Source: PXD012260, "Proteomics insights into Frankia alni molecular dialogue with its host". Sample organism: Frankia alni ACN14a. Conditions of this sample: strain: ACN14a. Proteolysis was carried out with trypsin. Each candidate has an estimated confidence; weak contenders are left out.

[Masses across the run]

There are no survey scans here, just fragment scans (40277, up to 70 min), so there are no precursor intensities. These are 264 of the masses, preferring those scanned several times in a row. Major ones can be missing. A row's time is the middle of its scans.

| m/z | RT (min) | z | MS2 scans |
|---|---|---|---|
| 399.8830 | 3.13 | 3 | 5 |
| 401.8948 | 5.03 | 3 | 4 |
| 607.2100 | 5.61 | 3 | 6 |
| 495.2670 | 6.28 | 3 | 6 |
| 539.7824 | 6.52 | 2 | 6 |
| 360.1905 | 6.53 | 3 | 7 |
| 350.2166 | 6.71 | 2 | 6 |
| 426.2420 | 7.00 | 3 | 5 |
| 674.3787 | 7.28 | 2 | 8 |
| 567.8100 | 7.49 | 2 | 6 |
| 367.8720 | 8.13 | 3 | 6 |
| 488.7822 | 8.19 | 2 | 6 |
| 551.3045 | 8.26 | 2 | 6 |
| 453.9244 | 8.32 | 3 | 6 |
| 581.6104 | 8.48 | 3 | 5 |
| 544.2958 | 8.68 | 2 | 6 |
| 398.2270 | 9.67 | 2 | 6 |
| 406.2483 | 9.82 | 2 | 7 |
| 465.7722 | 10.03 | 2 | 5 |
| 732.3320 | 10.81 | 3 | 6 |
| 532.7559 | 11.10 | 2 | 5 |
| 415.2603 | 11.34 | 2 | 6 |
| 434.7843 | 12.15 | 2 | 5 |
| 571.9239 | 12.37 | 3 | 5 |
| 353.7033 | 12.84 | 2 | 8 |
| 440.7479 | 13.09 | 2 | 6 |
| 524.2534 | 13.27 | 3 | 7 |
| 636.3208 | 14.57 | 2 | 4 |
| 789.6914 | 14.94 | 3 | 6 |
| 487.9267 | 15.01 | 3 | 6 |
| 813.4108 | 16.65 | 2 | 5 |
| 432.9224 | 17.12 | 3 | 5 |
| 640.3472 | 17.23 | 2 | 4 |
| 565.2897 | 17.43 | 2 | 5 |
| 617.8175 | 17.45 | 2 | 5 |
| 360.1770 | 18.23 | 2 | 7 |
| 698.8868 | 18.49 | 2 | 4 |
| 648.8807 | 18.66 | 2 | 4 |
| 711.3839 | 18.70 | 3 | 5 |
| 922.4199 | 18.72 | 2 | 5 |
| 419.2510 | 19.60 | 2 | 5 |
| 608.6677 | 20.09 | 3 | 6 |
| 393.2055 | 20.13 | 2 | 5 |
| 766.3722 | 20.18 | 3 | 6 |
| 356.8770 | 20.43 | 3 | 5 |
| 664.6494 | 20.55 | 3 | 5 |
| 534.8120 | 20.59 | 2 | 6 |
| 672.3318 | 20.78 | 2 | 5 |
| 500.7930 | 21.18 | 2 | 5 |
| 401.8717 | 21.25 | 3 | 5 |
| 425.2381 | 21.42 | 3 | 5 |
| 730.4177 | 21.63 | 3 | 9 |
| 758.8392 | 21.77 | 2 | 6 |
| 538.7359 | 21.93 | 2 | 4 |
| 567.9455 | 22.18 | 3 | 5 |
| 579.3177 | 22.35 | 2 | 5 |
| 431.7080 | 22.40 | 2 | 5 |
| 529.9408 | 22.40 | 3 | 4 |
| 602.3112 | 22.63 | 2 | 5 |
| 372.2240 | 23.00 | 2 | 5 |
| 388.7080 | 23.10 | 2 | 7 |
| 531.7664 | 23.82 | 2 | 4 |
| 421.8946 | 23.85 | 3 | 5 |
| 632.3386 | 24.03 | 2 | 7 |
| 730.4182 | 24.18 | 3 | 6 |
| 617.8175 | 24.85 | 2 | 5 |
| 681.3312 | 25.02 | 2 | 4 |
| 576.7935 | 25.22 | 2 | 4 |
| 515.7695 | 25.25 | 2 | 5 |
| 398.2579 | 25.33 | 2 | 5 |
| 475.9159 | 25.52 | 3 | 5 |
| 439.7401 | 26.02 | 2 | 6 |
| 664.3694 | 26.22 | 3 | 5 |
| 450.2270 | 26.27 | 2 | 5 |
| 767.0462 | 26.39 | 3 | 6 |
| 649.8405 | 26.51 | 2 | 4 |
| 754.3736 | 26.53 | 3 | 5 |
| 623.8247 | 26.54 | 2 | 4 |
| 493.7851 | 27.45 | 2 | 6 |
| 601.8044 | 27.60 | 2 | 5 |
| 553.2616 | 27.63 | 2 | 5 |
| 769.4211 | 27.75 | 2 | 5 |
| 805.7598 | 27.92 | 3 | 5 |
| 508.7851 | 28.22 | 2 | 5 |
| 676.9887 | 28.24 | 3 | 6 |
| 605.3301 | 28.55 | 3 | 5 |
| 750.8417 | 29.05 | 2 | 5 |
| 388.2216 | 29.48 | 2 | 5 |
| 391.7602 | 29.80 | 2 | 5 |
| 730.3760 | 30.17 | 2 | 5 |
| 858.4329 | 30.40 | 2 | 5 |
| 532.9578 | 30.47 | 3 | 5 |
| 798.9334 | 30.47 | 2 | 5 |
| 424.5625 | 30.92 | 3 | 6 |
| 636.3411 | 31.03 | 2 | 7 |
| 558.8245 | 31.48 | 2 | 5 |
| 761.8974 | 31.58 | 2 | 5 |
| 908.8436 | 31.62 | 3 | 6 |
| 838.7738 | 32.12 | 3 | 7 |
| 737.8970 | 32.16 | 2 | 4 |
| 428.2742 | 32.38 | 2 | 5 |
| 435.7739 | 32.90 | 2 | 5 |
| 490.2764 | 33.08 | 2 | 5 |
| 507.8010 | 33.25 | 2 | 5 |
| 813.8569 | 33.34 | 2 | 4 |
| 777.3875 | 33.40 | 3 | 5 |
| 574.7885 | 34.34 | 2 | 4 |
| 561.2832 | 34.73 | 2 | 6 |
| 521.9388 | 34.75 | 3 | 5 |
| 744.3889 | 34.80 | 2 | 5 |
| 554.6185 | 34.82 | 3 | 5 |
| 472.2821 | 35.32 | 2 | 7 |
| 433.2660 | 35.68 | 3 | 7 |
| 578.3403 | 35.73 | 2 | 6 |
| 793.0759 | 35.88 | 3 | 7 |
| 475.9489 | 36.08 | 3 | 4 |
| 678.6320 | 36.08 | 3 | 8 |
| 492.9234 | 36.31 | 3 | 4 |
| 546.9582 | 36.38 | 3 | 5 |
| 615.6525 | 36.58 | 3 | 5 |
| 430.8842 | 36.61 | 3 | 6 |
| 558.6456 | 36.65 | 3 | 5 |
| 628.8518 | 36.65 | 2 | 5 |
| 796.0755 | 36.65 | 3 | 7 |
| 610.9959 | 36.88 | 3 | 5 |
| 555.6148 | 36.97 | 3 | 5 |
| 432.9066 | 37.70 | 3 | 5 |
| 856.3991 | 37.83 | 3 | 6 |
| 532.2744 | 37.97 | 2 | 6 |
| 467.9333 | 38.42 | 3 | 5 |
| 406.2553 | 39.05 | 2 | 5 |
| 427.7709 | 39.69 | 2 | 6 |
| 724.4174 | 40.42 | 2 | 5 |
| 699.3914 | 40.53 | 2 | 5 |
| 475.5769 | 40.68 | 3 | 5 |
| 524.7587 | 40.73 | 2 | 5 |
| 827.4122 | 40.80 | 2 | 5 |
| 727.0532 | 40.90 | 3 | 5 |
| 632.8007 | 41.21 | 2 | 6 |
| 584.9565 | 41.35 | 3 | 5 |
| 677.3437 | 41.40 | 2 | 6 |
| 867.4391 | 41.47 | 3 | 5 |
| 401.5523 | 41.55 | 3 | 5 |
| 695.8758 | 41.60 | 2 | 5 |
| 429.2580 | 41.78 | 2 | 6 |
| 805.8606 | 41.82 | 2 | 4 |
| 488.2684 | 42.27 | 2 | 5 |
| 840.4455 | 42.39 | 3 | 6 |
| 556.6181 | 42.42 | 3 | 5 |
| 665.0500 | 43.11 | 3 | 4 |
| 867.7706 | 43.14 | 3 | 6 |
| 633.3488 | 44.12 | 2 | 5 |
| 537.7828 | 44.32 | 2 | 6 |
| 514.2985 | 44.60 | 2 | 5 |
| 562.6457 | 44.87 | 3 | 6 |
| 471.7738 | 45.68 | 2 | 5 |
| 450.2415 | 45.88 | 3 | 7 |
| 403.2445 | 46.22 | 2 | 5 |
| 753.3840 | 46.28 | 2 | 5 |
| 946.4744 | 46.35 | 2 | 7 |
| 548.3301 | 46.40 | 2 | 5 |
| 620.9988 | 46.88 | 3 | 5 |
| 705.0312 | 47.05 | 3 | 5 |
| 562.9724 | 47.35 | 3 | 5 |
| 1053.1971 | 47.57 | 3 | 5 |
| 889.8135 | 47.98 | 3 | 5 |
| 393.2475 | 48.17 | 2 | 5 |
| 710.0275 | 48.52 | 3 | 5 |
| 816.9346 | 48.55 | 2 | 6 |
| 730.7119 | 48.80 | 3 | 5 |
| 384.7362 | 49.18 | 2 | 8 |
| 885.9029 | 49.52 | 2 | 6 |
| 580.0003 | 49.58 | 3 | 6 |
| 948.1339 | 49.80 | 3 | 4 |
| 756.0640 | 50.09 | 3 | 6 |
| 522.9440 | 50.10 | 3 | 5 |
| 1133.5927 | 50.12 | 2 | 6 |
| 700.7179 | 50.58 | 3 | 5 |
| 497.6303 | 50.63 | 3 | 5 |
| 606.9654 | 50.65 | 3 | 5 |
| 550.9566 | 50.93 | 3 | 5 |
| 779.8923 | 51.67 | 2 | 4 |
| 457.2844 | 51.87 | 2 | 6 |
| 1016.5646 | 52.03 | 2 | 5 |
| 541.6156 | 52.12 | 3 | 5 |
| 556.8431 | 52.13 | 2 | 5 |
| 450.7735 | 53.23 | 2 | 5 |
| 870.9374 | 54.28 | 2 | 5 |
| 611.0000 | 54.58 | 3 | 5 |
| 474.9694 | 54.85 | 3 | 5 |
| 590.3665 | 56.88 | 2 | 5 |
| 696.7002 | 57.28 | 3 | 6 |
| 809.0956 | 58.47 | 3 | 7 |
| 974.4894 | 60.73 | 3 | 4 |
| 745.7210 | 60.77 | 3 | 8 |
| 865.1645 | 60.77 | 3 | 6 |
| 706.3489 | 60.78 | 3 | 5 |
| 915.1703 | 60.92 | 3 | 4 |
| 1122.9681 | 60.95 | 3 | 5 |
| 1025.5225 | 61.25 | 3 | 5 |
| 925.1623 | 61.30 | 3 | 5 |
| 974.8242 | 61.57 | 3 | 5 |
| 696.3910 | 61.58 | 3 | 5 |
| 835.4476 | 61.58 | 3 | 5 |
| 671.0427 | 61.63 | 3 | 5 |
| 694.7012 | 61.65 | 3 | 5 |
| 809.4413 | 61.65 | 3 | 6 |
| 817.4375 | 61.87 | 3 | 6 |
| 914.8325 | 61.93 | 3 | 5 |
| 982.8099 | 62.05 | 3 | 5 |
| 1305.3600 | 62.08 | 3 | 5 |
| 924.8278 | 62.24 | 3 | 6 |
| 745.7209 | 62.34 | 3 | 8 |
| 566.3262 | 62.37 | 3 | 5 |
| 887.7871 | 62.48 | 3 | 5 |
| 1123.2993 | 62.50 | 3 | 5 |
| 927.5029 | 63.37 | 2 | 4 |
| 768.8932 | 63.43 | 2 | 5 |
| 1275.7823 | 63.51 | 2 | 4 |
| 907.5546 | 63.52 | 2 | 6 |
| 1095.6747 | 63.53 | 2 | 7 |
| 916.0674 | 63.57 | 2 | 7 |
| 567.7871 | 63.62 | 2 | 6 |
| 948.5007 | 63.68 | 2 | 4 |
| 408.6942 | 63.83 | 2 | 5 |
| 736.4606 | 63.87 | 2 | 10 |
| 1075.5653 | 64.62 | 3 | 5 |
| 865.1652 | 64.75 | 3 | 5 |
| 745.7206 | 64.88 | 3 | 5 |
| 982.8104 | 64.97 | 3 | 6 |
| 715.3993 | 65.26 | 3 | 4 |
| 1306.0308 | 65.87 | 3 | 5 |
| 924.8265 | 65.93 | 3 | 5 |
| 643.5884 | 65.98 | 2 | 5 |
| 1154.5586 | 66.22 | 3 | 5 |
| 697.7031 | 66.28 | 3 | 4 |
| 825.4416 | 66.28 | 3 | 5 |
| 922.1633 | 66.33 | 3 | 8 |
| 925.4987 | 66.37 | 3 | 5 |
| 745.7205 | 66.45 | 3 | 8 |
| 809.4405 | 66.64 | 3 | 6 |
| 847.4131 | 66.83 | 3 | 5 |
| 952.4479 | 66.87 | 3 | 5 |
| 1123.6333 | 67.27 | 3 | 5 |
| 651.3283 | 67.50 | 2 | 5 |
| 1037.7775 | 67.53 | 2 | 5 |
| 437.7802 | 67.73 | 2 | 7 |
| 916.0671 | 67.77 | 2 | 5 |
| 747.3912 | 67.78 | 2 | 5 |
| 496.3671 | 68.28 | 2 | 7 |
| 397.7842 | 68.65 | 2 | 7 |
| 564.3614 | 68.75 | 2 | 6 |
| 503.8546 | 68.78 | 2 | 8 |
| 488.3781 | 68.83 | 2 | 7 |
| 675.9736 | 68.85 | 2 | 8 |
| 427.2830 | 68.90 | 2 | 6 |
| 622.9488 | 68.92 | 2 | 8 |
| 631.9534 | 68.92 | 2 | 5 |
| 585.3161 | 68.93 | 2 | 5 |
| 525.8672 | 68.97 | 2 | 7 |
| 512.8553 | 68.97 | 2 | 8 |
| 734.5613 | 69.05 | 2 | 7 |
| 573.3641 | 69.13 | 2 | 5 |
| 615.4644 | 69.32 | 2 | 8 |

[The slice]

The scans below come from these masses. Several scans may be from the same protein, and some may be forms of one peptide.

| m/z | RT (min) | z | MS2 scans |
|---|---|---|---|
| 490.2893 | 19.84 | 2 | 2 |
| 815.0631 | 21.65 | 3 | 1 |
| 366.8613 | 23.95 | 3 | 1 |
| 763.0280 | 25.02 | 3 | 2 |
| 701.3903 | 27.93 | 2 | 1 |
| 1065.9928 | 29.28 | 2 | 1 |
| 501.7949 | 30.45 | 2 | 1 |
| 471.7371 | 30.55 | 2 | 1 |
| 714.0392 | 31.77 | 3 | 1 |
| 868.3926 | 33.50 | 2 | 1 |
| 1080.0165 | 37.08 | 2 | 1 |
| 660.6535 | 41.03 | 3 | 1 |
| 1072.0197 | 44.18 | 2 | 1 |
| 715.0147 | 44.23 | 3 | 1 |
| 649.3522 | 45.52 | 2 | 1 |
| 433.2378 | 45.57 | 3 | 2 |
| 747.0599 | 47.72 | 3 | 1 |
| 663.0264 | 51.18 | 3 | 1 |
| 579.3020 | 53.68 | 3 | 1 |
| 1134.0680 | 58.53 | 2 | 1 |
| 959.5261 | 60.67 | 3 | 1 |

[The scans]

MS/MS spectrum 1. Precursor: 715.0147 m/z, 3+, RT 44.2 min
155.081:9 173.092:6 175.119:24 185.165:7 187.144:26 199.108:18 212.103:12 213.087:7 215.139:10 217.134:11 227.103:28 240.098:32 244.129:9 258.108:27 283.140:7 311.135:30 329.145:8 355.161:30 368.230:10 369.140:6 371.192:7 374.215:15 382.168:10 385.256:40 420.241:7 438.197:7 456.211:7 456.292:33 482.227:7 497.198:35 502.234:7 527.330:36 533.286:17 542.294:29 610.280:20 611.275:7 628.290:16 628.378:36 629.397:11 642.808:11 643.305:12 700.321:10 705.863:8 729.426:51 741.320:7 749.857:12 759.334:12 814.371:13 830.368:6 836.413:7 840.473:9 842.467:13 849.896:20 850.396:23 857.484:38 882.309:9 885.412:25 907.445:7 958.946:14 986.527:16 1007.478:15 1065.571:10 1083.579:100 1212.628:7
Peak identities: 155.081 -> internal AT-H2O | 173.092 -> internal AT | 175.119 -> y1 | 199.108 -> internal EP-CO | 227.103 -> internal EP | 240.098 -> b2-H2O | 244.129 -> internal TAA | 258.108 -> b2 | 311.135 -> b3-H2O | 329.145 -> b3 | 355.161 -> internal PEQ | 368.230 -> y3-NH3 | 371.192 -> internal AADL | 382.168 -> b4-H2O | 385.256 -> y3 | 420.241 -> y8-H2O(2+) | 456.211 -> internal PEQT | 456.292 -> y4 | 497.198 -> b5-H2O | 527.330 -> y5 | 533.286 -> y10-H2O(2+) | 542.294 -> y10(2+) | 610.280 -> b6-H2O | 628.290 -> b6 | 628.378 -> y6 | 729.426 -> y7 | 741.320 -> b7-H2O | 749.857 -> y14-NH3(2+) | 759.334 -> b7 | 830.368 -> b8 | 857.484 -> y8 | 986.527 -> y9 | 1065.571 -> y10-H2O | 1083.579 -> y10 | 1212.628 -> y11
Sequence: EQAADLMATEPEQTTAAPLR, confident, 99%

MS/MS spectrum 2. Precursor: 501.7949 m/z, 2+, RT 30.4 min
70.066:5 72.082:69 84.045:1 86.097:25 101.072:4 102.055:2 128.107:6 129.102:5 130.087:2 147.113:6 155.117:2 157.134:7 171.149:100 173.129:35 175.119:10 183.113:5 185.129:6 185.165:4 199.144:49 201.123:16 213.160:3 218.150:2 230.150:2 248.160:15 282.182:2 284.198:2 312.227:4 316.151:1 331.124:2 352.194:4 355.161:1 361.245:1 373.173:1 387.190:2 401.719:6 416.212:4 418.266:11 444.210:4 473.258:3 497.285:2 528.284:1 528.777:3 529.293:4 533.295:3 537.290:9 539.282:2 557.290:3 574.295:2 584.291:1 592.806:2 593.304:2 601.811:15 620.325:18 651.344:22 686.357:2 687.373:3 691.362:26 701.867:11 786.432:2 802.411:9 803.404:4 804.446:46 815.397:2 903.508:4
Peak identities: 72.082 -> immonium V | 86.097 -> immonium L/I | 129.102 -> y1-H2O | 130.087 -> y1-NH3 | 147.113 -> y1 | 157.134 -> internal LA-CO | 171.149 -> a2 | 185.129 -> internal LA | 185.165 -> internal VL-CO | 199.144 -> b2 | 213.160 -> internal VL | 230.150 -> y2-H2O | 248.160 -> y2 | 284.198 -> internal VLA | 312.227 -> b3 | 331.124 -> internal ASDG | 361.245 -> y3 | 373.173 -> internal SDGI | 387.190 -> internal LASD | 418.266 -> y4 | 533.295 -> y5 | 620.325 -> y6 | 691.362 -> y7 | 786.432 -> y8-H2O | 804.446 -> y8 | 903.508 -> y9
Sequence: VVLASDGITK, confident, 99%

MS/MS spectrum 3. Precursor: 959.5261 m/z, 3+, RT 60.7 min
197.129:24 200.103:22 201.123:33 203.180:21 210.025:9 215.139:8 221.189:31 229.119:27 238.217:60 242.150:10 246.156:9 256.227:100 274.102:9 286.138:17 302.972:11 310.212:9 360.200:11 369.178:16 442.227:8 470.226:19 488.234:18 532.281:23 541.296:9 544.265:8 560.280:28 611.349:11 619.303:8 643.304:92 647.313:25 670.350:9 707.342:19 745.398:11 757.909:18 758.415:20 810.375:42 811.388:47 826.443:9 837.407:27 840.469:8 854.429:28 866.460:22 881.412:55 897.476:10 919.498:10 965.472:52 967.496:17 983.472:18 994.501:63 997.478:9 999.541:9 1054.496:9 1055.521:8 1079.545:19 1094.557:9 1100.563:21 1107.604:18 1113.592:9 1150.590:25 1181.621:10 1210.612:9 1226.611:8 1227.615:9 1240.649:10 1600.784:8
Peak identities: none
Sequence: unknown

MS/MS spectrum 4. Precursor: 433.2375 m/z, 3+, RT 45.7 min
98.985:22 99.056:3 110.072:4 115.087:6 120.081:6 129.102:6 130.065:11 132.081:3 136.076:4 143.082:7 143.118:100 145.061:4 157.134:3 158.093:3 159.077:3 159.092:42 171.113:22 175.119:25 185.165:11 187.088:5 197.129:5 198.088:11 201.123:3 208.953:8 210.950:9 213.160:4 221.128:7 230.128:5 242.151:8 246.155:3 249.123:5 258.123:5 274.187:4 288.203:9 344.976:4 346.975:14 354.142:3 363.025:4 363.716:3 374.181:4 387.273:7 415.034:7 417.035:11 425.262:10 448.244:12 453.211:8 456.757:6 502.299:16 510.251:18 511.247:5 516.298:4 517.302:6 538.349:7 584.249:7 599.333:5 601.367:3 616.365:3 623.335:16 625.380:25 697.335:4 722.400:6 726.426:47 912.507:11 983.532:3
Peak identities: 110.072 -> immonium H | 143.118 -> a2 | 145.061 -> internal GS | 158.093 -> y1-NH3 | 159.077 -> internal SA | 159.092 -> immonium W | 171.113 -> b2 | 175.119 -> y1 | 201.123 -> internal SL | 230.128 -> internal AW-CO | 258.123 -> internal AW | 288.203 -> y2 | 363.716 -> y6(2+) | 425.262 -> y3 | 448.244 -> y7-NH3(2+) | 456.757 -> y7(2+) | 538.349 -> y4 | 625.380 -> y5 | 726.426 -> y6 | 912.507 -> y7
Sequence: GLGSAWTSLHLR, confident, 99%
Probable co-eluting peptide: AAVLGFMR, charge 2, m/z 432.74; its peaks: 143.082 -> b2 | 242.151 -> b3 | 510.251 -> y4 | 623.335 -> y5 | 722.400 -> y6

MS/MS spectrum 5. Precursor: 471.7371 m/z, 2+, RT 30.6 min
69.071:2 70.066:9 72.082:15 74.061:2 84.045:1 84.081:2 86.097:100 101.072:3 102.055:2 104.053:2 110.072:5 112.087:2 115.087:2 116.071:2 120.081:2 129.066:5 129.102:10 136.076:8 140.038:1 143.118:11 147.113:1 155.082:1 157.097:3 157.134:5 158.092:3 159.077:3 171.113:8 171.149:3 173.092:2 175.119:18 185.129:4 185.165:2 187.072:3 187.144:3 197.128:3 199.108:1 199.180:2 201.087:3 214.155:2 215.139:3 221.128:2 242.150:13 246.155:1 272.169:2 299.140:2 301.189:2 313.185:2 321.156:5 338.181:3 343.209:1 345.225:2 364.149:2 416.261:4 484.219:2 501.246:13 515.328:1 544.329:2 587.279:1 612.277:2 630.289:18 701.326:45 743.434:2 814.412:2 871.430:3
Peak identities: 84.045 -> immonium E-H2O | 86.097 -> immonium L/I | 101.072 -> a2 | 102.055 -> immonium E | 112.087 -> immonium R-NH3 | 129.066 -> b2 | 136.076 -> immonium Y | 143.118 -> internal GI-CO | 157.134 -> internal IA-CO | 158.092 -> y1-NH3 | 171.113 -> internal GI | 173.092 -> internal AE-CO | 175.119 -> y1 | 185.129 -> internal IA | 201.087 -> internal AE | 214.155 -> a3 | 242.150 -> b3 | 313.185 -> b4 | 321.156 -> y2-NH3 | 338.181 -> y2 | 364.149 -> internal AEY | 484.219 -> y3-NH3 | 501.246 -> y3 | 587.279 -> b6-H2O | 612.277 -> y4-H2O | 630.289 -> y4 | 701.326 -> y5 | 814.412 -> y6 | 871.430 -> y7
Sequence: AGIAEYYR, confident, 99%

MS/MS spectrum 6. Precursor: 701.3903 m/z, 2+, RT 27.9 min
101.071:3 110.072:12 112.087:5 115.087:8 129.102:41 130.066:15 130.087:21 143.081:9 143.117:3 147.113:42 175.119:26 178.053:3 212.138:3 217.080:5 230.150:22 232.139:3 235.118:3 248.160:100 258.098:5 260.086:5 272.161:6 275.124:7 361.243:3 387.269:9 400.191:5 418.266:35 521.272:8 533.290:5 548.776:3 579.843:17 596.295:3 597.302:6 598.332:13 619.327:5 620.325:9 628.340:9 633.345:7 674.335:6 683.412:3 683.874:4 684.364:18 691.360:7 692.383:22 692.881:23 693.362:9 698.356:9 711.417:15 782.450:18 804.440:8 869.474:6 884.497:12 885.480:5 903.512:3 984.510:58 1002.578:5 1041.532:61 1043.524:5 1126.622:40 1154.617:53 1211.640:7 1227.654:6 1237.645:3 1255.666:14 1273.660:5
Compared with scan 2, the neutral mass is about 399.19 Da heavier. Shared peaks include that scan's y2, y3, y4, y5, y6, y7, y8 and y9. Shifted by that mass: scan 2's b2 to 598.332 (b6 here), b3 to 711.417 (b7 here).
Peak identities: 101.071 -> a2 | 112.087 -> immonium R-NH3 | 129.102 -> y1-H2O | 130.087 -> y1-NH3 | 147.113 -> y1 | 230.150 -> y2-H2O | 248.160 -> y2 | 260.086 -> internal SDG | 272.161 -> internal LAS | 361.243 -> y3 | 400.191 -> b4 | 418.266 -> y4 | 521.272 -> b11(2+) | 533.290 -> y5 | 579.843 -> y11(2+) | 598.332 -> b6 | 619.327 -> b13-H2O(2+) | 620.325 -> y6 | 628.340 -> b13(2+) | 674.335 -> y7-NH3 | 691.360 -> y7 | 692.383 -> p-H2O(2+) | 692.881 -> p-NH3(2+) | 711.417 -> b7 | 782.450 -> b8 | 804.440 -> y8 | 869.474 -> b9 | 903.512 -> y9 | 984.510 -> b10 | 1002.578 -> y10 | 1041.532 -> b11 | 1126.622 -> a12 | 1154.617 -> b12 | 1237.645 -> b13-H2O | 1255.666 -> b13
Sequence: AGDRVVLASDGITK, confident, 99%

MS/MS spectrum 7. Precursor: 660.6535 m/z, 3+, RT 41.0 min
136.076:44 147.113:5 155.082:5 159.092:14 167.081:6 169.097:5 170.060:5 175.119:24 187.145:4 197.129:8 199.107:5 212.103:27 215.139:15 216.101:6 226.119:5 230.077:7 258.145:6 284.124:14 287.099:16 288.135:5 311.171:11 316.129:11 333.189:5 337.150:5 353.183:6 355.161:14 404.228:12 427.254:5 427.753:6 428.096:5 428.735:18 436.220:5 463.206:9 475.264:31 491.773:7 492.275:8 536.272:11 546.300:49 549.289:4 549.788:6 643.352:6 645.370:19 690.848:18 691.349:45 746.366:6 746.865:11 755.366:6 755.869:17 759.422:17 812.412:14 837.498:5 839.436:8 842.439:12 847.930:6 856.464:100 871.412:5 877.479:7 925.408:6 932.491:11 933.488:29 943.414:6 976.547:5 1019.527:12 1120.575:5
Peak identities: 136.076 -> immonium Y | 159.092 -> immonium W | 175.119 -> y1 | 199.107 -> internal PT | 212.103 -> internal PN | 288.135 -> a2 | 311.171 -> internal PNV | 316.129 -> b2 | 333.189 -> y3 | 404.228 -> y4 | 428.735 -> y9(2+) | 475.264 -> y5 | 546.300 -> y6 | 645.370 -> y7 | 839.436 -> y9-NH3 | 856.464 -> y9 | 943.414 -> b9-H2O | 1019.527 -> y10 | 1120.575 -> y11
Sequence: WESSPTATTYPNVAAAASR, confident, 99%

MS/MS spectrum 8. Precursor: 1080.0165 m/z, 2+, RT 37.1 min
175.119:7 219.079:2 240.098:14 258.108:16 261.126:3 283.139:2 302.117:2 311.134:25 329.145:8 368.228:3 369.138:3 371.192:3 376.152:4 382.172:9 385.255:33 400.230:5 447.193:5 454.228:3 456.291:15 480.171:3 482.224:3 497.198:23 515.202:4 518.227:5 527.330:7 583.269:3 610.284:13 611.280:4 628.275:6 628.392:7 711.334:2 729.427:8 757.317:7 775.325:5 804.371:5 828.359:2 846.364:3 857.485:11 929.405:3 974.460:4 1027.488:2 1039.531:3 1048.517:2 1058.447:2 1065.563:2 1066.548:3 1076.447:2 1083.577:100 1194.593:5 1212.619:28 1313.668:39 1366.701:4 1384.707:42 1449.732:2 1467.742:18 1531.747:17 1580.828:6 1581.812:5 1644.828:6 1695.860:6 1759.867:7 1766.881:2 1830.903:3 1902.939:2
Compared with scan 1, this peptide measures about 16.00 Da heavier. The peaks in common include scan 1's y1, y3, y4, y5, y7, y8, y10 and y11. Moved by the same mass: that scan's b7 to 775.325, b8 to 846.364.
Peak identities: 175.119 -> y1 | 219.079 -> internal M[+15.9949]A | 240.098 -> b2-H2O | 258.108 -> b2 | 261.126 -> internal LM[+15.9949] | 311.134 -> b3-H2O | 329.145 -> b3 | 368.228 -> y3-NH3 | 371.192 -> internal AADL | 376.152 -> internal DLM[+15.9949] | 382.172 -> b4-H2O | 385.255 -> y3 | 447.193 -> internal ADLM[+15.9949] | 456.291 -> y4 | 497.198 -> b5-H2O | 515.202 -> b5 | 527.330 -> y5 | 610.284 -> b6-H2O | 711.334 -> b7-CH4SO | 729.427 -> y7 | 757.317 -> b7-H2O | 775.325 -> b7 | 828.359 -> b8-H2O | 846.364 -> b8 | 857.485 -> y8 | 929.405 -> b9-H2O | 1058.447 -> b10-H2O | 1065.563 -> y10-H2O | 1066.548 -> y10-NH3 | 1076.447 -> b10 | 1083.577 -> y10 | 1212.619 -> y11 | 1313.668 -> y12 | 1366.701 -> y13-H2O | 1384.707 -> y13 | 1467.742 -> y14-CH4SO | 1531.747 -> y14 | 1580.828 -> y15-CH4SO | 1644.828 -> y15 | 1695.860 -> y16-CH4SO | 1759.867 -> y16 | 1766.881 -> y17-CH4SO | 1830.903 -> y17
Sequence: EQAADLM[+15.9949]ATEPEQTTAAPLR, confident, 99%

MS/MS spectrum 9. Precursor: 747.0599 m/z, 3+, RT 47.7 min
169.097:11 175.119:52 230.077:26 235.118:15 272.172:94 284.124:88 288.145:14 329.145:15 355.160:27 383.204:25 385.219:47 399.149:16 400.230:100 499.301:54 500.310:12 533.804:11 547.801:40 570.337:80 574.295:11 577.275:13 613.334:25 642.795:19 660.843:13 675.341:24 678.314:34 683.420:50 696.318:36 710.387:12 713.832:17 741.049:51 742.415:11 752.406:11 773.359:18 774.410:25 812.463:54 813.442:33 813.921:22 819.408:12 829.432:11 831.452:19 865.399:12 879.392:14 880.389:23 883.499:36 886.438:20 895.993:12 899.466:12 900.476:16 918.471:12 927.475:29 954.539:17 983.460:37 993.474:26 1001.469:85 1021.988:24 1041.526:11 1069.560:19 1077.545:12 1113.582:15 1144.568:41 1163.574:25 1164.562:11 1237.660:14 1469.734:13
Peak identities: 175.119 -> y1 | 385.219 -> b3 | 547.801 -> b9(2+) | 577.275 -> y4 | 613.334 -> b5 | 660.843 -> b11(2+) | 710.387 -> b12(2+) | 741.049 -> p-NH3(3+) | 752.406 -> b6-NH3 | 819.408 -> y6 | 831.452 -> b14(2+) | 918.471 -> y7 | 927.475 -> y15(2+) | 1041.526 -> y17(2+) | 1144.568 -> y9 | 1469.734 -> y12
Sequence: RLDLDRPVEPEVIEEC[+57.0215]LR with an M+1 precursor, confident, 99%

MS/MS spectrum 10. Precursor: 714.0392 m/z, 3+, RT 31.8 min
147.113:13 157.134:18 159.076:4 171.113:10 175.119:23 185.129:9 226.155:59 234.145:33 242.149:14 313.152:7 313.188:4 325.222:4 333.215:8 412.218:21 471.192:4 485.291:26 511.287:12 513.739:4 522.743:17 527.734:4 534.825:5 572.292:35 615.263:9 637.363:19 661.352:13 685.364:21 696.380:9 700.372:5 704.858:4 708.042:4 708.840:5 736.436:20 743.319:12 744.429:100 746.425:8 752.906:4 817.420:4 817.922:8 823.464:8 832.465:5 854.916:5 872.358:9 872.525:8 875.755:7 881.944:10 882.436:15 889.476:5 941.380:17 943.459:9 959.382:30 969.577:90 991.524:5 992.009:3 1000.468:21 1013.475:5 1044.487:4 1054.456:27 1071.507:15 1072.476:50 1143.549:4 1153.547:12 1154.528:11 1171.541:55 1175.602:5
Peak identities: 147.113 -> y1 | 159.076 -> b2 | 226.155 -> internal PK | 234.145 -> y2 | 313.152 -> internal PTN | 313.188 -> internal NVV | 325.222 -> internal VPK | 333.215 -> y3 | 412.218 -> internal PTNV | 471.192 -> b9-H2O(2+) | 485.291 -> y9(2+) | 511.287 -> internal PTNVV | 527.734 -> b10-H2O(2+) | 534.825 -> y10(2+) | 615.263 -> b6 | 661.352 -> y18(3+) | 708.042 -> p-H2O(3+) | 743.319 -> b7 | 744.429 -> y7 | 854.916 -> b16(2+) | 872.358 -> b8 | 872.525 -> y8 | 889.476 -> y16(2+) | 941.380 -> b9-H2O | 959.382 -> b9 | 969.577 -> y9 | 991.524 -> y18(2+) | 1054.456 -> b10-H2O | 1072.476 -> b10 | 1143.549 -> a11 | 1154.528 -> b11-NH3 | 1171.541 -> b11
Sequence: GTGFDHQESIVPKPTNVVSK, confident, 99%

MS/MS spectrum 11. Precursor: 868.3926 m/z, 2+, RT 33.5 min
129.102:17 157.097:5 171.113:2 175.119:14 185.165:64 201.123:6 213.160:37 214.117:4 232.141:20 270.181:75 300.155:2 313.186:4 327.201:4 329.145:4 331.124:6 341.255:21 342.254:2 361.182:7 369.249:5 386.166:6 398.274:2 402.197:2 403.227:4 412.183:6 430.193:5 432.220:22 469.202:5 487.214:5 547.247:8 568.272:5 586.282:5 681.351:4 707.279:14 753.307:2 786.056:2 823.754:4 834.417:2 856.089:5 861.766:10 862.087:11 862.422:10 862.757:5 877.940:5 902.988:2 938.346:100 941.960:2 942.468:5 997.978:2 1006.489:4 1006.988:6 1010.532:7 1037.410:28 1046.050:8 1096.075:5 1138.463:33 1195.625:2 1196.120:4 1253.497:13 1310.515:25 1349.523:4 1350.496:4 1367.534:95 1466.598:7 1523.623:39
Peak identities: 129.102 -> internal GV-CO | 157.097 -> internal GV | 171.113 -> internal IG | 175.119 -> y1 | 185.165 -> a2 | 201.123 -> internal TV | 213.160 -> b2 | 214.117 -> internal GVG | 232.141 -> y2 | 270.181 -> b3 | 327.201 -> internal IGVG | 329.145 -> internal VGGD | 331.124 -> internal GGDT | 341.255 -> a4 | 361.182 -> y3 | 369.249 -> b4 | 432.220 -> y4 | 547.247 -> y5 | 681.351 -> b8-H2O | 707.279 -> y6 | 753.307 -> y15-H2O(2+) | 938.346 -> y8 | 1037.410 -> y9 | 1138.463 -> y10 | 1253.497 -> y11 | 1310.515 -> y12 | 1349.523 -> y13-H2O | 1350.496 -> y13-NH3 | 1367.534 -> y13 | 1466.598 -> y14 | 1523.623 -> y15
Sequence: VIGVGGDTVAC[+57.0215]C[+57.0215]DAEGR, confident, 99%

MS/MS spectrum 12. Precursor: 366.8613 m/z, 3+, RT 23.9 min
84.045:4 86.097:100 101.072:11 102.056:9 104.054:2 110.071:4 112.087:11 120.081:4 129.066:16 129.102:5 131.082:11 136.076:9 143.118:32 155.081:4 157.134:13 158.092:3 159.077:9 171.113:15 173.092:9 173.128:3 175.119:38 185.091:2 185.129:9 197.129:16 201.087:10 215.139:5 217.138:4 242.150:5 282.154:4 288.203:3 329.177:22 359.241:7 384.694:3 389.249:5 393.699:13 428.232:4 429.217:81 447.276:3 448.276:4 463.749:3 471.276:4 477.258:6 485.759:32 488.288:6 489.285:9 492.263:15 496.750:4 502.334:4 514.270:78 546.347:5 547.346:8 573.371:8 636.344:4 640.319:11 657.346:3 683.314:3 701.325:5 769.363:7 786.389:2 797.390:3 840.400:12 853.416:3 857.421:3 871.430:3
Against scan 5, the neutral mass is about 156.10 Da heavier. The peaks in common include that scan's b2, b3 and y1. Shifted by that mass: that scan's y3 to 657.346 (y4 here), y4 to 786.389 (y5 here), y5 to 857.421 (y6 here).
Peak identities: 84.045 -> immonium E-H2O | 86.097 -> immonium L/I | 101.072 -> a2 | 102.056 -> immonium E | 112.087 -> immonium R-NH3 | 129.066 -> b2 | 136.076 -> immonium Y | 143.118 -> internal GI-CO | 157.134 -> internal IA-CO | 158.092 -> y1-NH3 | 171.113 -> internal GI | 173.092 -> internal AE-CO | 175.119 -> y1 | 185.129 -> internal IA | 201.087 -> internal AE | 242.150 -> b3 | 329.177 -> y4(2+) | 384.694 -> y5-H2O(2+) | 393.699 -> y5(2+) | 429.217 -> y6(2+) | 477.258 -> y3-NH3 | 485.759 -> y7(2+) | 514.270 -> y8(2+) | 640.319 -> y4-NH3 | 657.346 -> y4 | 769.363 -> y5-NH3 | 786.389 -> y5 | 840.400 -> y6-NH3 | 857.421 -> y6
Sequence: AGIAEYYRR, confident, 99%

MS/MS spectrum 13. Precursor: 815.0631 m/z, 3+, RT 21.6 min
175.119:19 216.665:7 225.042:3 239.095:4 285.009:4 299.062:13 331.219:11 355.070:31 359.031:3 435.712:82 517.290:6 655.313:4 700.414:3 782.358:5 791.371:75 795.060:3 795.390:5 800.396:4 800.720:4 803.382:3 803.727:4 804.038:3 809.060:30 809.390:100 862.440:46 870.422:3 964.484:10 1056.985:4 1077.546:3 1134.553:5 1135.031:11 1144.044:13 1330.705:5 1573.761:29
Peak identities: 175.119 -> y1 | 331.219 -> y2 | 435.712 -> y7(2+) | 517.290 -> y4 | 655.313 -> y11(2+) | 782.358 -> y15-H2O(2+) | 791.371 -> y15(2+) | 809.060 -> p-H2O(3+) | 809.390 -> p-NH3(3+) | 862.440 -> b8 | 870.422 -> y7 | 1056.985 -> b21(2+) | 1077.546 -> b11 | 1134.553 -> b12 | 1135.031 -> b22(2+) | 1144.044 -> y22(2+) | 1573.761 -> b16
Sequence: RAATAYLDAGSGPVQDSHEGERR, probable, 90%

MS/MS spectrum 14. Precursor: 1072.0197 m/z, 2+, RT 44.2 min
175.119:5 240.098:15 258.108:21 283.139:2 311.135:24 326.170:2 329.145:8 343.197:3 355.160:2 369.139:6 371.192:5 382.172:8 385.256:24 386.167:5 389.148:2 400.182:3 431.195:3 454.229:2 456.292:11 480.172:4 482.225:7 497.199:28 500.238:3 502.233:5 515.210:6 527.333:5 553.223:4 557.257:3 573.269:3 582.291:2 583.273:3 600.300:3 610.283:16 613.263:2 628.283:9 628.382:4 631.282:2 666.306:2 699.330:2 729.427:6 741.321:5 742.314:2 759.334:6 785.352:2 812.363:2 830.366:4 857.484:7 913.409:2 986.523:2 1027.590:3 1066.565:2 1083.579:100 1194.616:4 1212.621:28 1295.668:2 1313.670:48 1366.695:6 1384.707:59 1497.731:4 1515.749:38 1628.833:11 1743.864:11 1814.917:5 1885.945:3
The same neutral mass as scan 1, at another charge and at about the same time. The peaks in common include scan 1's y4, y5, y6, y7, y8, y9, y10 and y11.
Peak identities: 175.119 -> y1 | 240.098 -> b2-H2O | 258.108 -> b2 | 311.135 -> b3-H2O | 329.145 -> b3 | 355.160 -> internal PEQ | 371.192 -> internal AADL | 382.172 -> b4-H2O | 385.256 -> y3 | 386.167 -> internal QAAD | 400.182 -> b4 | 431.195 -> internal ADLM | 456.292 -> y4 | 497.199 -> b5-H2O | 515.210 -> b5 | 527.333 -> y5 | 557.257 -> internal PEQTT | 610.283 -> b6-H2O | 628.382 -> y6 | 729.427 -> y7 | 741.321 -> b7-H2O | 742.314 -> b7-NH3 | 759.334 -> b7 | 812.363 -> b8-H2O | 830.366 -> b8 | 857.484 -> y8 | 913.409 -> b9-H2O | 986.523 -> y9 | 1083.579 -> y10 | 1194.616 -> y11-H2O | 1212.621 -> y11 | 1295.668 -> y12-H2O | 1313.670 -> y12 | 1366.695 -> y13-H2O | 1384.707 -> y13 | 1497.731 -> y14-H2O | 1515.749 -> y14 | 1628.833 -> y15 | 1743.864 -> y16 | 1885.945 -> y18
Sequence: EQAADLMATEPEQTTAAPLR, confident, 99%

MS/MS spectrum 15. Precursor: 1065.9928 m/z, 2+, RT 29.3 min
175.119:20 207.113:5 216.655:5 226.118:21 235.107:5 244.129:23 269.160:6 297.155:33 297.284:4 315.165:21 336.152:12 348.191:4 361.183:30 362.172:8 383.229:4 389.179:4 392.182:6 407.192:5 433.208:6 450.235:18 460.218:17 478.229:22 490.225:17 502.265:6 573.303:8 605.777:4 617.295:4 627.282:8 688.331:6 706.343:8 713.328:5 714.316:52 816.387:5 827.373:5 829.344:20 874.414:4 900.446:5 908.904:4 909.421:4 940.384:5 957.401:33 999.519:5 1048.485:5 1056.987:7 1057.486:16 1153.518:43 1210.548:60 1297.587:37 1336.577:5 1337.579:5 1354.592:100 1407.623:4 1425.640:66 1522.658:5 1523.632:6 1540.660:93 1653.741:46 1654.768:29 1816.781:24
Peak identities: 175.119 -> y1 | 207.113 -> internal AY-CO | 226.118 -> b3-H2O | 235.107 -> internal AY | 244.129 -> b3 | 297.155 -> b4-H2O | 315.165 -> b4 | 336.152 -> internal TAY | 348.191 -> internal AYL | 361.183 -> y3 | 392.182 -> internal YLD | 407.192 -> internal ATAY | 450.235 -> a5 | 460.218 -> b5-H2O | 478.229 -> b5 | 490.225 -> y4 | 573.303 -> b6-H2O | 605.777 -> y11(2+) | 627.282 -> y5 | 688.331 -> b7-H2O | 706.343 -> b7 | 713.328 -> y14(2+) | 714.316 -> y6 | 816.387 -> b9-H2O | 827.373 -> y16(2+) | 829.344 -> y7 | 908.904 -> y17(2+) | 940.384 -> y8-NH3 | 957.401 -> y8 | 1056.987 -> p-H2O(2+) | 1057.486 -> p-NH3(2+) | 1153.518 -> y10 | 1210.548 -> y11 | 1297.587 -> y12 | 1336.577 -> y13-H2O | 1337.579 -> y13-NH3 | 1354.592 -> y13 | 1407.623 -> y14-H2O | 1425.640 -> y14 | 1522.658 -> y15-H2O | 1523.632 -> y15-NH3 | 1540.660 -> y15 | 1653.741 -> y16 | 1816.781 -> y17
Sequence: AATAYLDAGSGPVQDSHEGER, confident, 99%

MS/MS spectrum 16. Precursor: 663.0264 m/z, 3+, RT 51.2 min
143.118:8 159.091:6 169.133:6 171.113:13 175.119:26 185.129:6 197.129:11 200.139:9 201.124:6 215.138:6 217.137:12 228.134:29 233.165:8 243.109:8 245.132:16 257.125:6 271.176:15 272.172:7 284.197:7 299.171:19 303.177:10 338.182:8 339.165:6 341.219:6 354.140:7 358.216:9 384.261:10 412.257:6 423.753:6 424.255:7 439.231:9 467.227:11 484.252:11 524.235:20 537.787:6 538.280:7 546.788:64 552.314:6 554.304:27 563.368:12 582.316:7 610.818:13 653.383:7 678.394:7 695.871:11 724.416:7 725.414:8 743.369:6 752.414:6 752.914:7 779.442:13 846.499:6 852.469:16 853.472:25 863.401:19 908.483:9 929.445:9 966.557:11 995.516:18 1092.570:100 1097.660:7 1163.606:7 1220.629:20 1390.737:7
Peak identities: 143.118 -> internal LG-CO | 171.113 -> internal LG | 175.119 -> y1 | 200.139 -> y3-NH3(2+) | 228.134 -> internal NL | 243.109 -> internal QN | 257.125 -> b3 | 284.197 -> internal LLG | 299.171 -> internal GLGA | 341.219 -> internal NLL | 354.140 -> b4-NH3 | 467.227 -> b5-NH3 | 484.252 -> b5 | 537.787 -> y9-H2O(2+) | 538.280 -> y9-NH3(2+) | 546.788 -> y9(2+) | 563.368 -> y4 | 610.818 -> y11(2+) | 678.394 -> y5 | 695.871 -> y13(2+) | 752.414 -> y14(2+) | 752.914 -> y14(2+) 13C | 779.442 -> y6 | 908.483 -> y7 | 995.516 -> y8 | 1092.570 -> y9 | 1163.606 -> y10 | 1220.629 -> y11 | 1390.737 -> y13
Sequence: GAQNLLGLGAPSETDFIKR, confident, 99%
Probable co-eluting peptide: MILLGAAVPPQGR, charge 2, m/z 661.88; its peaks: 245.132 -> b2 | 358.216 -> b3 | 554.304 -> y5 | 724.416 -> y7 | 852.469 -> y9

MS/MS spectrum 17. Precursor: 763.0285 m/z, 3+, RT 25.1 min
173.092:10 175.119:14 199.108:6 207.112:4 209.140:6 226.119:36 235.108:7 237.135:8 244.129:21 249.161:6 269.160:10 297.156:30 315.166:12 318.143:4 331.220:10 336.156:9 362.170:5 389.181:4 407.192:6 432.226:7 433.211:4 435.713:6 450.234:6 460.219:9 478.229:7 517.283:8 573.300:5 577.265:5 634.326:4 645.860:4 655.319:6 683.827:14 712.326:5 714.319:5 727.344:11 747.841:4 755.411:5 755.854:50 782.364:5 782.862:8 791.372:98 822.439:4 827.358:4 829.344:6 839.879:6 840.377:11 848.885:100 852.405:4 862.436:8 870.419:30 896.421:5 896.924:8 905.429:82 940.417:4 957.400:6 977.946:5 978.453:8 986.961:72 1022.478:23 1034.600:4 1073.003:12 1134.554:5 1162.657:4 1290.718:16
Compared with scan 15, the neutral mass is about 156.09 Da heavier. The peaks in common include scan 15's b3, b4, b5 and y1. Shifted by that mass, divided by the ion's charge: scan 15's y3 to 517.283 (y4 here), y6 to 870.419 (y7 here), y11(2+) to 683.827 (y12(2+) here), y14(2+) to 791.372 (y15(2+) here), y16(2+) to 905.429 (y17(2+) here).
Peak identities: 173.092 -> internal AT | 175.119 -> y1 | 207.112 -> internal AY-CO | 226.119 -> b3-H2O | 235.108 -> internal AY | 244.129 -> b3 | 297.156 -> b4-H2O | 315.166 -> b4 | 318.143 -> internal TAY-H2O | 331.220 -> y2 | 336.156 -> internal TAY | 407.192 -> internal ATAY | 435.713 -> y7(2+) | 450.234 -> a5 | 460.219 -> b5-H2O | 478.229 -> b5 | 517.283 -> y4 | 573.300 -> b6-H2O | 655.319 -> y11(2+) | 683.827 -> y12(2+) | 727.344 -> y13(2+) | 755.854 -> y14(2+) | 782.364 -> y15-H2O(2+) | 782.862 -> y15-NH3(2+) | 791.372 -> y15(2+) | 839.879 -> y16-H2O(2+) | 840.377 -> y16-NH3(2+) | 848.885 -> y16(2+) | 852.405 -> y7-H2O | 870.419 -> y7 | 896.421 -> y17-H2O(2+) | 896.924 -> y17-H2O(2+) 13C | 905.429 -> y17(2+) | 977.946 -> y18-H2O(2+) | 978.453 -> b11 | 986.961 -> y18(2+) | 1022.478 -> y19(2+) | 1073.003 -> y20(2+)
Sequence: AATAYLDAGSGPVQDSHEGERR, confident, 99%

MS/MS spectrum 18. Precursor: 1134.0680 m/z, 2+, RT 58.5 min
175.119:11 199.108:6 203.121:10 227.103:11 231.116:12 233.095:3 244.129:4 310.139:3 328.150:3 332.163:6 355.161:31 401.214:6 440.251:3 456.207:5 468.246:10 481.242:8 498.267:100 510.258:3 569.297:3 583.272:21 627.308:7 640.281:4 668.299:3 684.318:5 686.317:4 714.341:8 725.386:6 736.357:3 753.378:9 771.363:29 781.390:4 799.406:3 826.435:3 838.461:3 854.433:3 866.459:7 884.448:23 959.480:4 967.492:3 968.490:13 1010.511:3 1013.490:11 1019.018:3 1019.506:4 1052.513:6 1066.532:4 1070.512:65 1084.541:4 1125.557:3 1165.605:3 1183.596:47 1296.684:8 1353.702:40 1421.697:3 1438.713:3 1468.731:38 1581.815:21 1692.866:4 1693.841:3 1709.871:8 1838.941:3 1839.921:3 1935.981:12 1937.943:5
Peak identities: 175.119 -> y1 | 199.108 -> internal TP | 203.121 -> a2 | 227.103 -> internal PE | 231.116 -> b2 | 233.095 -> internal MT | 310.139 -> internal TPE-H2O | 328.150 -> internal TPE | 332.163 -> b3 | 355.161 -> internal PEQ | 401.214 -> y3 | 456.207 -> internal TPEQ | 468.246 -> internal PEQL | 481.242 -> y4-NH3 | 498.267 -> y4 | 583.272 -> internal PEQLD | 627.308 -> y5 | 686.317 -> b6 | 714.341 -> y6 | 771.363 -> y7 | 781.390 -> b7-H2O | 799.406 -> b7 | 884.448 -> y8 | 959.480 -> y18-H2O(2+) | 968.490 -> y18(2+) | 1013.490 -> y9 | 1019.018 -> y19(2+) | 1066.532 -> b10-H2O | 1070.512 -> y10 | 1084.541 -> b10 | 1125.557 -> p-NH3(2+) | 1183.596 -> y11 | 1296.684 -> y12 | 1353.702 -> y13 | 1468.731 -> y14 | 1581.815 -> y15 | 1709.871 -> y16 | 1935.981 -> y18
Sequence: VMTPEQLDGLLGELGSEPPER, confident, 99%

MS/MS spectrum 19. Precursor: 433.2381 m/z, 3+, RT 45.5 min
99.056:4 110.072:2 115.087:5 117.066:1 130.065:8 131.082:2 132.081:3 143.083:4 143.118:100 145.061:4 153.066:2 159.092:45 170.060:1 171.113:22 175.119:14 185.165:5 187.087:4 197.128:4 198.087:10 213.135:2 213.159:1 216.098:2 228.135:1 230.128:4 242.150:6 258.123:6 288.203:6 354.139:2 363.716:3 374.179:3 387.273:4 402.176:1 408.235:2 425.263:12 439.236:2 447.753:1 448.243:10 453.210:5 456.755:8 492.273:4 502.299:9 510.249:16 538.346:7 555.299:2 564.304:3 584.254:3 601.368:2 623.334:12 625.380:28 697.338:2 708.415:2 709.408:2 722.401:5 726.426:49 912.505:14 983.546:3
The same precursor as scan 4 and at about the same time. The peaks in common include scan 4's y2, y3, y4, y5, y6, y6(2+), y7 and y7(2+).
Peak identities: 110.072 -> immonium H | 117.066 -> internal GS-CO | 143.118 -> a2 | 145.061 -> internal GS | 159.092 -> immonium W | 171.113 -> b2 | 175.119 -> y1 | 198.087 -> internal GSA-H2O | 213.135 -> y3(2+) | 216.098 -> internal GSA | 228.135 -> b3 | 230.128 -> internal AW-CO | 258.123 -> internal AW | 288.203 -> y2 | 363.716 -> y6(2+) | 402.176 -> internal GSAW | 408.235 -> y3-NH3 | 425.263 -> y3 | 447.753 -> y7-H2O(2+) | 448.243 -> y7-NH3(2+) | 456.755 -> y7(2+) | 492.273 -> y8(2+) | 538.346 -> y4 | 555.299 -> y10-H2O(2+) | 564.304 -> y10(2+) | 625.380 -> y5 | 708.415 -> y6-H2O | 709.408 -> y6-NH3 | 726.426 -> y6 | 912.505 -> y7 | 983.546 -> y8
Sequence: GLGSAWTSLHLR, confident, 99%
Probable co-eluting peptide: AAVLGFMR, charge 2, m/z 432.74; its peaks: 143.083 -> b2 | 242.150 -> b3 | 510.249 -> y4 | 623.334 -> y5 | 722.401 -> y6

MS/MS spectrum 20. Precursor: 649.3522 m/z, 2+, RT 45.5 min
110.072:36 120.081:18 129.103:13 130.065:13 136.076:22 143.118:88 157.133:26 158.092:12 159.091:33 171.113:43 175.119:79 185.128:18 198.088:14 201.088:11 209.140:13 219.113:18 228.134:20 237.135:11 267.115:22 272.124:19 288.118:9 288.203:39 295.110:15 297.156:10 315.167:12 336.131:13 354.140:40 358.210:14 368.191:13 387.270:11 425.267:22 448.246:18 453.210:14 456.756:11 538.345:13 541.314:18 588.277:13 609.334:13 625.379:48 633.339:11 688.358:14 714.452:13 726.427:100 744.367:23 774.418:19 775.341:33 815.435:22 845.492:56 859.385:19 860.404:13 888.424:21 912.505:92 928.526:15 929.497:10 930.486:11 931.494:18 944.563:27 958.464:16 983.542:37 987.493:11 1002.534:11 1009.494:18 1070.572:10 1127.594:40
Same neutral mass as scan 4, at another charge and at about the same time. Shared peaks include scan 4's b2, y1, y2, y4, y5, y6, y7 and y7(2+).
Peak identities: 110.072 -> immonium H | 143.118 -> a2 | 158.092 -> y1-NH3 | 159.091 -> immonium W | 171.113 -> b2 | 175.119 -> y1 | 228.134 -> b3 | 288.203 -> y2 | 297.156 -> b4-H2O | 315.167 -> b4 | 368.191 -> b5-H2O | 448.246 -> y7-NH3(2+) | 456.756 -> y7(2+) | 538.345 -> y4 | 625.379 -> y5 | 726.427 -> y6 | 912.505 -> y7 | 983.542 -> y8 | 1070.572 -> y9 | 1127.594 -> y10
Sequence: GLGSAWTSLHLR, confident, 99%

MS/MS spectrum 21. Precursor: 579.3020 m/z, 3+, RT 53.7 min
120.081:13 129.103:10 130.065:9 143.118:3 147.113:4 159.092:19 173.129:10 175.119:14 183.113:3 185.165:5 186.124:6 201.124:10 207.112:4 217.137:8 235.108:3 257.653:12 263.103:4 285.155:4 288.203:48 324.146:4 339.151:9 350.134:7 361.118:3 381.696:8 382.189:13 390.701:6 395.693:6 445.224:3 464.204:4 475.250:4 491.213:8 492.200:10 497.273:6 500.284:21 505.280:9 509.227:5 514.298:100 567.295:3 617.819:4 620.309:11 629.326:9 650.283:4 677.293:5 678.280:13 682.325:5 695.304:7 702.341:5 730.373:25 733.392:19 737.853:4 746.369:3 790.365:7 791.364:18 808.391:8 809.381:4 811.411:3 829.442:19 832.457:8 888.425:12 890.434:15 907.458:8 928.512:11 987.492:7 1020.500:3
Peak identities: 159.092 -> immonium W | 173.129 -> internal VT-CO | 175.119 -> y1 | 183.113 -> internal VT-H2O | 201.124 -> internal VT | 257.653 -> y4(2+) | 288.203 -> y2 | 324.146 -> internal WH | 339.151 -> b5-H2O(2+) | 395.693 -> b6-H2O(2+) | 445.224 -> b7-H2O(2+) | 491.213 -> b4-H2O | 492.200 -> b4-NH3 | 497.273 -> y4-NH3 | 509.227 -> b4 | 514.298 -> y4 | 629.326 -> y5 | 677.293 -> b5-H2O | 678.280 -> b5-NH3 | 695.304 -> b5 | 730.373 -> y6 | 791.364 -> b6-NH3 | 808.391 -> b6 | 829.442 -> y7 | 890.434 -> b7-NH3 | 907.458 -> b7 | 928.512 -> y8
Sequence: QGWHWIVVTDPELR, confident, 99%

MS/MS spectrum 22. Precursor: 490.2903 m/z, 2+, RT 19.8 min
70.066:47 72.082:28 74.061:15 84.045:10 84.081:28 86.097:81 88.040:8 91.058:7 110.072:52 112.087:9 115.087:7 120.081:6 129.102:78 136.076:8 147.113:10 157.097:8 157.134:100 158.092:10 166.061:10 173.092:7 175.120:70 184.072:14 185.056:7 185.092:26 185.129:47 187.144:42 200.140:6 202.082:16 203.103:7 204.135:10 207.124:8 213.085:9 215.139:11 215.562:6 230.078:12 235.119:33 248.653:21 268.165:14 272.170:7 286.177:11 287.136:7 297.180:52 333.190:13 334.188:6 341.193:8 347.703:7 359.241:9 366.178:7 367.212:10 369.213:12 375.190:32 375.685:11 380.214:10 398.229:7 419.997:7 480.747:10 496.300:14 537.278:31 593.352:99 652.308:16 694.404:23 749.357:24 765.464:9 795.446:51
Peak identities: 70.066 -> immonium P | 74.061 -> immonium T | 86.097 -> immonium L/I | 110.072 -> immonium H | 112.087 -> immonium R-NH3 | 157.134 -> a2 | 158.092 -> y1-NH3 | 175.120 -> y1 | 185.092 -> internal TT-H2O | 185.129 -> b2 | 187.144 -> internal LT-CO | 203.103 -> internal TT | 207.124 -> internal PH-CO | 215.139 -> internal LT | 235.119 -> internal PH | 248.653 -> y4(2+) | 268.165 -> b3-H2O | 286.177 -> b3 | 297.180 -> y5(2+) | 347.703 -> y6(2+) | 359.241 -> y3 | 369.213 -> b4-H2O | 398.229 -> y7(2+) | 496.300 -> y4 | 593.352 -> y5 | 694.404 -> y6 | 795.446 -> y7
Sequence: ALTTPHAIR, confident, 99%
Probable co-eluting peptide: NDPDGFASR, charge 2, m/z 489.72; its peaks: 230.078 -> b2 | 333.190 -> y3 | 537.278 -> y5 | 652.308 -> y6 | 749.357 -> y7

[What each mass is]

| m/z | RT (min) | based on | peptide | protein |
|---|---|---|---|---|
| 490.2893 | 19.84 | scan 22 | ALTTPHAIR | PPM-type phosphatase domain-containing protein (Q0RB79) |
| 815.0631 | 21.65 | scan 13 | RAATAYLDAGSGPVQDSHEGERR | Oxidoreductase (Q0RBG2) |
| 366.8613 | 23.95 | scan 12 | AGIAEYYRR | Oxidoreductase (Q0RBG2) |
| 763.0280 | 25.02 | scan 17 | AATAYLDAGSGPVQDSHEGERR | Oxidoreductase (Q0RBG2) |
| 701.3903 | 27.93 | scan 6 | AGDRVVLASDGITK | PPM-type phosphatase domain-containing protein (Q0RB79) |
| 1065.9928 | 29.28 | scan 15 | AATAYLDAGSGPVQDSHEGER | Oxidoreductase (Q0RBG2) |
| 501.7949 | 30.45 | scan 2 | VVLASDGITK | PPM-type phosphatase domain-containing protein (Q0RB79) |
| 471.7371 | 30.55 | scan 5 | AGIAEYYR | Oxidoreductase (Q0RBG2) |
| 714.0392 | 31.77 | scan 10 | GTGFDHQESIVPKPTNVVSK | Signal peptidase I (Q0RDP6) |
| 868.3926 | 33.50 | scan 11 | VIGVGGDTVAC[+57.0215]C[+57.0215]DAEGR | Signal peptidase I (Q0RDP6) |
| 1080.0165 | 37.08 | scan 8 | EQAADLM[+15.9949]ATEPEQTTAAPLR | PPM-type phosphatase domain-containing protein (Q0RB79) |
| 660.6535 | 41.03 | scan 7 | WESSPTATTYPNVAAAASR | PPM-type phosphatase domain-containing protein (Q0RB79) |
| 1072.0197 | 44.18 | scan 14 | EQAADLMATEPEQTTAAPLR | PPM-type phosphatase domain-containing protein (Q0RB79) |
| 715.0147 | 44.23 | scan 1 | EQAADLMATEPEQTTAAPLR | PPM-type phosphatase domain-containing protein (Q0RB79) |
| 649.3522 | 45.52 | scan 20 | GLGSAWTSLHLR | Oxidoreductase (Q0RBG2) |
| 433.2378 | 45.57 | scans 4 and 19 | GLGSAWTSLHLR | Oxidoreductase (Q0RBG2) |
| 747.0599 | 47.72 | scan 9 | RLDLDRPVEPEVIEEC[+57.0215]LR with an M+1 precursor | Oxidoreductase (Q0RBG2) |
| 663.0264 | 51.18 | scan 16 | GAQNLLGLGAPSETDFIKR | Signal peptidase I (Q0RDP6) |
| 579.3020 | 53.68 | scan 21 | QGWHWIVVTDPELR | Oxidoreductase (Q0RBG2) |
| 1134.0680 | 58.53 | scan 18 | VMTPEQLDGLLGELGSEPPER | PPM-type phosphatase domain-containing protein (Q0RB79) |
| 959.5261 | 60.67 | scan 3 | unknown | - |

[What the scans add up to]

- Scans 1, 2, 6, 7, 8, 14, 18 and 22: 6 peptides of PPM-type phosphatase domain-containing protein (FRAAL6686, Q0RB79). These scans cover residues 192-230, 359-367 and 392-426 of its 458 residues.
- Scans 4, 5, 9, 12, 13, 15, 17, 19, 20 and 21: 8 peptides of Oxidoreductase (FRAAL6601, Q0RBG2). These scans cover residues 21-38, 50-94 and 156-167 of its 215 residues.
- Scans 10, 11 and 16: 3 peptides of Signal peptidase I (FRAAL5788, Q0RDP6). These scans cover residues 200-219 and 223-258 of its 414 residues.